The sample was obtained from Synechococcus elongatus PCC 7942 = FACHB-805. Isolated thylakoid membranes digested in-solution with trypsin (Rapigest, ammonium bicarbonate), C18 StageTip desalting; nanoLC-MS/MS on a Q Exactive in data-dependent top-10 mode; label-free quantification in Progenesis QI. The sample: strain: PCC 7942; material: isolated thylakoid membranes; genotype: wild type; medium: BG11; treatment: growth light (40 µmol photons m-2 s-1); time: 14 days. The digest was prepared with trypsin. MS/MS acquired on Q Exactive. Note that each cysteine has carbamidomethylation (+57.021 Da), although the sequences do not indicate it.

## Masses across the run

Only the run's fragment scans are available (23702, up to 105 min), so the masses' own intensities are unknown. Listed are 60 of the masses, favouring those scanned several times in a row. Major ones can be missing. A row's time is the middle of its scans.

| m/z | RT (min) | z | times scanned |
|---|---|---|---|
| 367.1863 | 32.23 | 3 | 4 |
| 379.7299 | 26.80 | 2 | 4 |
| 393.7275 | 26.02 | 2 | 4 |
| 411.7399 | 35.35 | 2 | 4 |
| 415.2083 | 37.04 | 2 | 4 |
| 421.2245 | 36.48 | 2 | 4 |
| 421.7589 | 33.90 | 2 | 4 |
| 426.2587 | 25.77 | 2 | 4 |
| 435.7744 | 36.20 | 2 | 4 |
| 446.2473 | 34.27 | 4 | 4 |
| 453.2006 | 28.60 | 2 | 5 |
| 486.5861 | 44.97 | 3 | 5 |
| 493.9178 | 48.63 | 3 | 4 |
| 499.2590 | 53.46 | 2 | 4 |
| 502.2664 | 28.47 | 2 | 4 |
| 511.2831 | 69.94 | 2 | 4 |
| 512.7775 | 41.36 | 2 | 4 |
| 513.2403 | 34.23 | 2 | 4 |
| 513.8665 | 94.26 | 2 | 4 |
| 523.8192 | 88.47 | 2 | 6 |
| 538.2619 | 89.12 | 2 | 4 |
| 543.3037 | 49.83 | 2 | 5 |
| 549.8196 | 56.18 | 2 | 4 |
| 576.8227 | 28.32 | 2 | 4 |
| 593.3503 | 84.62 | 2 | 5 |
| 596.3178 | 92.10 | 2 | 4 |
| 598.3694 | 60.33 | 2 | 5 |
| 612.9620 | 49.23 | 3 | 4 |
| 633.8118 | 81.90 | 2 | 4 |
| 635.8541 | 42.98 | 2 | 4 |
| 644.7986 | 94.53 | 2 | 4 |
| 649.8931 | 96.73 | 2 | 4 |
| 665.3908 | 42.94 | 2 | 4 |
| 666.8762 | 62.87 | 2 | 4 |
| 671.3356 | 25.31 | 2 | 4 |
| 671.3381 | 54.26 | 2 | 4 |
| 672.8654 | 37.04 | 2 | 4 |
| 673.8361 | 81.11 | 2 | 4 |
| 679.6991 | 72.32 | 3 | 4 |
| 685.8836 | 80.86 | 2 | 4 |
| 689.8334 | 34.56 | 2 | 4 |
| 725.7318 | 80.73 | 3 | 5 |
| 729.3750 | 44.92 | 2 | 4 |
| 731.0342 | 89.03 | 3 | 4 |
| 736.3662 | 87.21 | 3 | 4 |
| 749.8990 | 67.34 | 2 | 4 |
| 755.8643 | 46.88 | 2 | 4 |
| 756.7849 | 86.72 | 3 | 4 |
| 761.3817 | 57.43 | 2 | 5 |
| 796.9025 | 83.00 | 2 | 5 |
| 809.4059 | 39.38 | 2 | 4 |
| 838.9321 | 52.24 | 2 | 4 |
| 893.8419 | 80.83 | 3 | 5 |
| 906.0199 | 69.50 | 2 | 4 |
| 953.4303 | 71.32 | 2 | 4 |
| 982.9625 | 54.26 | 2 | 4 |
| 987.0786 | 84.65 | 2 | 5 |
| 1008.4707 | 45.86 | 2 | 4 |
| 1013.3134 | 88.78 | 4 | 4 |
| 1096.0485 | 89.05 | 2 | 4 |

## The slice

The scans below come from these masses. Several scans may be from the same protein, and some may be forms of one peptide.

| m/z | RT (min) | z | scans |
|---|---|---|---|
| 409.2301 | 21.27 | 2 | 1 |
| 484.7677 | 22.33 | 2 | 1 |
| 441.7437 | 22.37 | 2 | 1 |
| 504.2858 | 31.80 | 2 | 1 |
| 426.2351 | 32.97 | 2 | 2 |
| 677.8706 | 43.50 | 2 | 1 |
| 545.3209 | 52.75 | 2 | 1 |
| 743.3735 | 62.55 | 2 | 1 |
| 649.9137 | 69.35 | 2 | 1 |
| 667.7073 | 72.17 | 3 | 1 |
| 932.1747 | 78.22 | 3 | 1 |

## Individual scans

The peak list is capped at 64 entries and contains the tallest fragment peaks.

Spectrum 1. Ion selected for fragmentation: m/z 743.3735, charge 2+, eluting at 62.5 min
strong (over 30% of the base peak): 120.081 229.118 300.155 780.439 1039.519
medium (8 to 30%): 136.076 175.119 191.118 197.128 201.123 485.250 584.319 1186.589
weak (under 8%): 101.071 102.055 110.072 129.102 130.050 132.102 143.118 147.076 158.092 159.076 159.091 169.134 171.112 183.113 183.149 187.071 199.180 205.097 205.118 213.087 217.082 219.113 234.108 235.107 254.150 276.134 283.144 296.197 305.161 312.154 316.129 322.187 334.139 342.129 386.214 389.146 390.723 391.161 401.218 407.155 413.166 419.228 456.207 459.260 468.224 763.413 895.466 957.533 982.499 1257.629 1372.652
Likeliest peptide: IDAFGSDPVVYFR (99%)
From: Lipoprotein (Synpcc7942_0168, Q31RW9)
Interpreted peaks: {"780.439": "y6", "229.118": "b2", "120.081": "immonium F", "1039.519": "y9", "300.155": "b3", "201.123": "a2", "175.119": "y1", "485.250": "y3", "191.118": "int. AF-CO", "1186.589": "y10", "197.128": "int. PV", "136.076": "immonium Y", "584.319": "y4", "296.197": "int. PVV", "982.499": "y8", "322.187": "y2", "219.113": "int. AF", "895.466": "y7", "1257.629": "y11", "205.097": "int. FG", "169.134": "int. PV-CO", "468.224": "y3-NH3", "213.087": "int. DP", "407.155": "int. FGSD", "187.071": "int. DA", "1372.652": "y12", "390.723": "y6^2", "305.161": "y2-NH3", "334.139": "int. DAF", "276.134": "int. AFG", "159.076": "int. DA-CO", "459.260": "int. PVVY", "763.413": "y6-NH3", "391.161": "int. DAFG", "158.092": "y1-NH3", "312.154": "int. DPV"}

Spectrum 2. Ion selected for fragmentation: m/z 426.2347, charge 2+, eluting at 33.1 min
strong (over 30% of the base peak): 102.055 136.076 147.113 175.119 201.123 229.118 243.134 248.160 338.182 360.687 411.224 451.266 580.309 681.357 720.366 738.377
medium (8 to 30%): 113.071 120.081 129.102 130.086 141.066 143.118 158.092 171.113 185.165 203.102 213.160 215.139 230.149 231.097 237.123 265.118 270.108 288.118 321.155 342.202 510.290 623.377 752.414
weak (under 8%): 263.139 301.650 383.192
Likeliest peptide: LGTELYR (99%)
From: Photosystem I reaction center subunit XII (psaM, Q5MZZ8)
Interpreted peaks: {"738.377": "y6", "136.076": "immonium Y", "451.266": "y3", "175.119": "y1", "102.055": "immonium E", "720.366": "y6-H2O", "243.134": "int. EL", "681.357": "y5", "360.687": "y6-H2O^2", "580.309": "y4", "338.182": "y2", "321.155": "y2-NH3", "171.113": "b2", "215.139": "int. EL-CO", "143.118": "a2", "231.097": "int. TE", "270.108": "int. GTE-H2O", "203.102": "int. TE-CO", "158.092": "y1-NH3", "288.118": "int. GTE", "383.192": "b4-H2O"}

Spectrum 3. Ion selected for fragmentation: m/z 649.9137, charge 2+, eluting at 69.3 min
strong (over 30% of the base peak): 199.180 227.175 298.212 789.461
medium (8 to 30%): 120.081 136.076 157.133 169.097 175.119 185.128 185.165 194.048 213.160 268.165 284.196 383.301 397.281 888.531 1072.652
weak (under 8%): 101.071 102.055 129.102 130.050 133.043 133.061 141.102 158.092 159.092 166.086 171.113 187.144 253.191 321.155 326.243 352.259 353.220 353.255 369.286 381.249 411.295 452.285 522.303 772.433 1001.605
Likeliest peptide: LLALVPAVLAYR (99%)
From: Photosystem I reaction center subunit XII (psaM, Q5MZZ8)
Interpreted peaks: {"789.461": "y7", "298.212": "b3", "227.175": "b2", "199.180": "a2", "175.119": "y1", "185.128": "int. LA", "1072.652": "y10", "268.165": "int. VPA", "888.531": "y8", "284.196": "int. ALV", "169.097": "int. PA", "213.160": "int. LV", "397.281": "int. LALV", "383.301": "a4", "136.076": "immonium Y", "157.133": "int. LA-CO", "185.165": "int. LV-CO", "452.285": "int. PAVLA", "1001.605": "y9", "381.249": "int. ALVP", "411.295": "b4", "772.433": "y7-NH3", "321.155": "y2-NH3", "158.092": "y1-NH3", "171.113": "int. AV", "141.102": "int. PA-CO", "522.303": "y4"}

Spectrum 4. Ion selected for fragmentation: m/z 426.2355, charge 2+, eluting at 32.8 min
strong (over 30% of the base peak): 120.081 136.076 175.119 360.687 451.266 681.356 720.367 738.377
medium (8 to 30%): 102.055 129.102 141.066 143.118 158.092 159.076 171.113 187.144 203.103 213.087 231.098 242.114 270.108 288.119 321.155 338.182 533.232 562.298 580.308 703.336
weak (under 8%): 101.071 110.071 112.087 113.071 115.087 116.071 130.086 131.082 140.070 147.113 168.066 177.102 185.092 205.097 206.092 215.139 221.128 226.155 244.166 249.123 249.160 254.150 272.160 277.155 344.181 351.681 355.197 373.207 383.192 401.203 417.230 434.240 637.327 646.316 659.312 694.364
The same precursor as scan 2 and at about the same time. The peaks in common include scan 2's b2, y1, y2, y3, y4, y5 and y6.
Likeliest peptide: LGTELYR (99%)
From: Photosystem I reaction center subunit XII (psaM, Q5MZZ8)
Interpreted peaks: {"738.377": "y6", "175.119": "y1", "451.266": "y3", "720.367": "y6-H2O", "360.687": "y6-H2O^2", "681.356": "y5", "136.076": "immonium Y", "580.308": "y4", "321.155": "y2-NH3", "171.113": "b2", "338.182": "y2", "143.118": "a2", "270.108": "int. GTE-H2O", "158.092": "y1-NH3", "203.103": "int. TE-CO", "288.119": "int. GTE", "231.098": "int. TE", "141.066": "int. GT-H2O", "102.055": "immonium E", "562.298": "y4-H2O", "159.076": "int. GT", "213.087": "int. TE-H2O", "249.160": "int. LY-CO", "434.240": "y3-NH3", "383.192": "b4-H2O", "112.087": "immonium R-NH3", "254.150": "b3-H2O", "344.181": "int. TEL", "131.082": "int. GT-CO", "272.160": "b3", "401.203": "b4", "244.166": "a3", "277.155": "int. LY", "373.207": "a4", "417.230": "precursor-H2O^2"}

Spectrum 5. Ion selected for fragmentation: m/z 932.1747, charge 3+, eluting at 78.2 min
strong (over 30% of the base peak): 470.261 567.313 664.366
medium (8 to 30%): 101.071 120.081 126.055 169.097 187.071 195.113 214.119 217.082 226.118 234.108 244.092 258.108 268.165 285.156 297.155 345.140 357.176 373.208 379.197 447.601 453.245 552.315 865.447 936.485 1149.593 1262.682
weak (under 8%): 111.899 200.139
Likeliest peptide: VGQPAVAGNAAVNIVTDQILQAPPPPSGI (90%)
From: Lipoprotein (Synpcc7942_0168, Q31RW9)
Interpreted peaks: {"664.366": "y7", "470.261": "y5", "567.313": "y6", "552.315": "b6", "101.071": "immonium Q", "226.118": "int. QP", "373.208": "y4", "285.156": "b3", "169.097": "int. PA", "345.140": "int. TDQ", "217.082": "int. TD", "1149.593": "b13", "865.447": "b10", "357.176": "int. DQI", "453.245": "b5", "297.155": "int. QPA", "195.113": "int. PP", "244.092": "int. DQ", "268.165": "int. PAV", "936.485": "b11", "1262.682": "b14", "379.197": "int. PPPS", "214.119": "int. VN"}

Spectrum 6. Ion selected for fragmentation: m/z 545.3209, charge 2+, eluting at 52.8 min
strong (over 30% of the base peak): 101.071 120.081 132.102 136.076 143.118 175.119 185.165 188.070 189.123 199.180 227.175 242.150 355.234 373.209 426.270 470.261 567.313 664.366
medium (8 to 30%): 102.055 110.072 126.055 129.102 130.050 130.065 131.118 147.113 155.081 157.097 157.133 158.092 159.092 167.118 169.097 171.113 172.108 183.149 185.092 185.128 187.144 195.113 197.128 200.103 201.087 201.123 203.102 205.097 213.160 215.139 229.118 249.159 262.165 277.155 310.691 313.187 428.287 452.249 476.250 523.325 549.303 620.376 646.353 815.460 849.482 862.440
Relative to scan 5, the neutral mass is about 1704.88 Da lighter. Recurring here: scan 5's y4, y5, y6 and y7.
Likeliest peptide: ILQAPPPPSGI (99%)
From: Lipoprotein (Synpcc7942_0168, Q31RW9)
Interpreted peaks: {"470.261": "y5", "199.180": "a2", "101.071": "immonium Q", "664.366": "y7", "227.175": "b2", "567.313": "y6", "373.209": "y4", "132.102": "y1", "355.234": "b3", "189.123": "y2", "426.270": "b4", "523.325": "b5", "646.353": "y7-H2O", "313.187": "int. LQA", "620.376": "b6", "476.250": "int. PPPPS", "549.303": "y6-H2O", "171.113": "y2-H2O", "452.249": "y5-H2O"}

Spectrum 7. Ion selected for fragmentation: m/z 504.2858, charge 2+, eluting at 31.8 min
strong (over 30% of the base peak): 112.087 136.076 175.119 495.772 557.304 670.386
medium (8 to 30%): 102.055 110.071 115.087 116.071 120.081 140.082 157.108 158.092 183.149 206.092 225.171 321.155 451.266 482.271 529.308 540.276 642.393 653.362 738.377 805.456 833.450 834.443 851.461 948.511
Relative to scan 4, the neutral mass is about 156.10 Da heavier. The peaks in common include that scan's y1, y3 and y6. Shifted by that mass: that scan's b4 to 557.304 (b5 here).
Likeliest peptide: RLGTELYR (99%)
From: Photosystem I reaction center subunit XII (psaM, Q5MZZ8)
Interpreted peaks: {"136.076": "immonium Y", "175.119": "y1", "495.772": "precursor-NH3^2", "557.304": "b5", "670.386": "b6", "112.087": "immonium R-NH3", "851.461": "y7", "158.092": "y1-NH3", "738.377": "y6", "157.108": "y1-H2O", "805.456": "a7", "321.155": "y2-NH3", "451.266": "y3", "540.276": "b5-NH3", "833.450": "b7", "642.393": "a6", "529.308": "a5", "102.055": "immonium E", "653.362": "b6-NH3"}

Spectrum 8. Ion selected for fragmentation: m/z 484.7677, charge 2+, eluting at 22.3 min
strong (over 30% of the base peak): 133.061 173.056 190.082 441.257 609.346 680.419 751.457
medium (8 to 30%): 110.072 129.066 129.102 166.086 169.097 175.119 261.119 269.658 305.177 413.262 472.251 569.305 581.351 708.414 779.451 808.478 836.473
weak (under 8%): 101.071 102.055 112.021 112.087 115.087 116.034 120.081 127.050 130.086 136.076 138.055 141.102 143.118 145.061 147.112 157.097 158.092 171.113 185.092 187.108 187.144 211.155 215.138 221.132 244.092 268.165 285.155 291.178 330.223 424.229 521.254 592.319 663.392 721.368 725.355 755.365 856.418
Likeliest peptide: RVGQPAVAGN (99%)
From: Lipoprotein (Synpcc7942_0168, Q31RW9)
Interpreted peaks: {"133.061": "y1", "680.419": "a7", "441.257": "b4", "173.056": "y2-NH3", "190.082": "y2", "609.346": "b6", "751.457": "a8", "708.414": "b7", "269.658": "b5^2", "261.119": "y3", "836.473": "b9", "581.351": "a6", "779.451": "b8", "169.097": "int. PA", "305.177": "b6^2", "129.102": "int. VG-CO", "413.262": "a4", "808.478": "a9", "129.066": "int. AG", "101.071": "immonium Q", "268.165": "int. PAV", "141.102": "int. PA-CO", "171.113": "int. AV", "424.229": "b4-NH3", "285.155": "int. VGQ", "244.092": "y3-NH3", "143.118": "int. AV-CO", "112.087": "immonium R-NH3", "592.319": "b6-NH3", "116.034": "y1-NH3", "157.097": "int. VG"}

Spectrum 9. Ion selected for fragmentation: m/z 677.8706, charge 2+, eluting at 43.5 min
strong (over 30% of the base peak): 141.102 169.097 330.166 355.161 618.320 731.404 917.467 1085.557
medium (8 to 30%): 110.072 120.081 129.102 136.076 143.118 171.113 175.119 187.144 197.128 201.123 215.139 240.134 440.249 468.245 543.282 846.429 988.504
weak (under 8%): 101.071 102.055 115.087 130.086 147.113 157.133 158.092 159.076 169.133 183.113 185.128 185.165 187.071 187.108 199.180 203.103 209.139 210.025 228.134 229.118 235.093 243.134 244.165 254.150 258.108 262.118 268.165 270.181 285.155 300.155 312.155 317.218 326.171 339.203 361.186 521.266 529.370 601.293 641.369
Likeliest peptide: LGVPAADIPTGSTR (99%)
From: Bicarbonate-binding protein CmpA (cmpA, P39660)
Interpreted peaks: {"618.320": "y6", "355.161": "int. PAAD", "731.404": "y7", "169.097": "int. PA", "1085.557": "y11", "141.102": "int. PA-CO", "917.467": "y9", "988.504": "y10", "171.113": "b2", "240.134": "int. PAA", "846.429": "y8", "175.119": "y1", "143.118": "a2", "543.282": "y11^2", "201.123": "int. DI-CO", "468.245": "int. PAADI", "197.128": "int. VP", "187.071": "int. AD", "229.118": "int. DI", "169.133": "int. VP-CO", "258.108": "int. AAD", "601.293": "y6-NH3", "300.155": "int. ADI", "158.092": "y1-NH3", "159.076": "int. TG", "270.181": "b3", "268.165": "int. VPA", "521.266": "y5", "254.150": "int. GVP", "326.171": "int. DIP", "339.203": "int. VPAA"}

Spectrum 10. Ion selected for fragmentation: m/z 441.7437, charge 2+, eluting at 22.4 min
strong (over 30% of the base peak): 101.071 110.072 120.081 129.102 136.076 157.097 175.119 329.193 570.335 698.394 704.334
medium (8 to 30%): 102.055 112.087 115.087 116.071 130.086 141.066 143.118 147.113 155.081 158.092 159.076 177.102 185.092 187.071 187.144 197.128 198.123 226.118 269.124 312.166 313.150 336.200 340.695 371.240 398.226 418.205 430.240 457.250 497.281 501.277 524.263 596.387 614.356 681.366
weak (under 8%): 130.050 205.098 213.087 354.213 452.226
Likeliest peptide: SPQLQPGR (99%)
From: FAD dependent oxidoreductase (Synpcc7942_0044, Q31S93)
Interpreted peaks: {"175.119": "y1", "329.193": "y3", "101.071": "immonium Q", "570.335": "y5", "157.097": "a2", "698.394": "y6", "185.092": "b2", "158.092": "y1-NH3", "681.366": "y6-NH3", "457.250": "y4", "312.166": "y3-NH3", "398.226": "y7^2", "112.087": "immonium R-NH3", "313.150": "b3"}

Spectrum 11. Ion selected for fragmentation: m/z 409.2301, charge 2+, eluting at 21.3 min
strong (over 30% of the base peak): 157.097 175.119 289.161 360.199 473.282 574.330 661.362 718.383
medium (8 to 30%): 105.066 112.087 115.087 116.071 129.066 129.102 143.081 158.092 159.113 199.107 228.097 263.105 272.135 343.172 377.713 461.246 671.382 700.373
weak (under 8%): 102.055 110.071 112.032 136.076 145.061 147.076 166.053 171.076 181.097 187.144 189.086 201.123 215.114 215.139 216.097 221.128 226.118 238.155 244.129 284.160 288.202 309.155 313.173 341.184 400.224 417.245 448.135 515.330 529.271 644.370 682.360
Likeliest peptide: VGSTLAGGR (99%)
From: Lipoprotein (Synpcc7942_0168, Q31RW9)
Interpreted peaks: {"360.199": "y4", "718.383": "y8", "473.282": "y5", "175.119": "y1", "157.097": "b2", "661.362": "y7", "289.161": "y3", "574.330": "y6", "129.102": "a2", "158.092": "y1-NH3", "343.172": "y4-NH3", "112.087": "immonium R-NH3", "700.373": "y8-H2O", "272.135": "y3-NH3", "129.066": "int. AG", "215.114": "y2-NH3", "171.076": "int. ST-H2O", "226.118": "b3-H2O", "187.144": "int. TL-CO", "189.086": "int. ST", "215.139": "int. TL", "244.129": "b3", "145.061": "int. GS", "400.224": "precursor-H2O^2"}

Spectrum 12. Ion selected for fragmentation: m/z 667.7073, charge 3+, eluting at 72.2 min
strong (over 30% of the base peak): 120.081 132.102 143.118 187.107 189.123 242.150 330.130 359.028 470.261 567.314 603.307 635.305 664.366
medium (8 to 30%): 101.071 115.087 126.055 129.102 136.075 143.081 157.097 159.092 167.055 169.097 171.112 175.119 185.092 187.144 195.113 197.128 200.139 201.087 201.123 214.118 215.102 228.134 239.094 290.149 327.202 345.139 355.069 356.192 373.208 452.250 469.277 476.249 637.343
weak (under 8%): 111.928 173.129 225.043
Relative to scan 5, the neutral mass is about 793.40 Da lighter. Recurring here: scan 5's y4, y5, y6 and y7. Shifted by that mass: scan 5's b11 to 143.081 (b2 here), b13 to 356.192 (b4 here), b14 to 469.277 (b5 here).
Likeliest peptide: AAVNIVTDQILQAPPPPSGI (99%)
From: Lipoprotein (Synpcc7942_0168, Q31RW9)
Interpreted peaks: {"470.261": "y5", "664.366": "y7", "567.314": "y6", "132.102": "y1", "242.150": "b3", "189.123": "y2", "469.277": "b5", "373.208": "y4", "101.071": "immonium Q", "452.250": "b5-NH3", "327.202": "int. VNI", "476.249": "int. PPPPS", "171.112": "y2-H2O", "143.081": "b2", "356.192": "b4", "345.139": "int. TDQ", "115.087": "a2"}

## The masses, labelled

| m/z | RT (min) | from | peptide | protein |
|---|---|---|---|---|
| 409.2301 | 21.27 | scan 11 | VGSTLAGGR | Lipoprotein (Q31RW9) |
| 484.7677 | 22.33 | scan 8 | RVGQPAVAGN | Lipoprotein (Q31RW9) |
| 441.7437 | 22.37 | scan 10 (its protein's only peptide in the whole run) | SPQLQPGR | FAD dependent oxidoreductase (Q31S93) (rests on one peptide) |
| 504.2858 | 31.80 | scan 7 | RLGTELYR | psaM |
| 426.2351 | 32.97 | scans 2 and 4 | LGTELYR | psaM |
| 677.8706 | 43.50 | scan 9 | LGVPAADIPTGSTR | cmpA |
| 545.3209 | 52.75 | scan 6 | ILQAPPPPSGI | Lipoprotein (Q31RW9) |
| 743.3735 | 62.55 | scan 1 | IDAFGSDPVVYFR | Lipoprotein (Q31RW9) |
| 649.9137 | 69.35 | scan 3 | LLALVPAVLAYR | psaM |
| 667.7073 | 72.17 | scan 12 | AAVNIVTDQILQAPPPPSGI | Lipoprotein (Q31RW9) |
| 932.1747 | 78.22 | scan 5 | VGQPAVAGNAAVNIVTDQILQAPPPPSGI | Lipoprotein (Q31RW9) |

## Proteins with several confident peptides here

- Scans 1, 5, 6, 8, 11 and 12: 6 peptides of Lipoprotein (Synpcc7942_0168, Q31RW9). These scans cover residues 161-169, 175-187 and 198-227 of its 227 residues.
- Scans 2, 3, 4 and 7: 3 peptides of Photosystem I reaction center subunit XII (psaM, Q5MZZ8). These scans cover residues 11-29 of its 29 residues.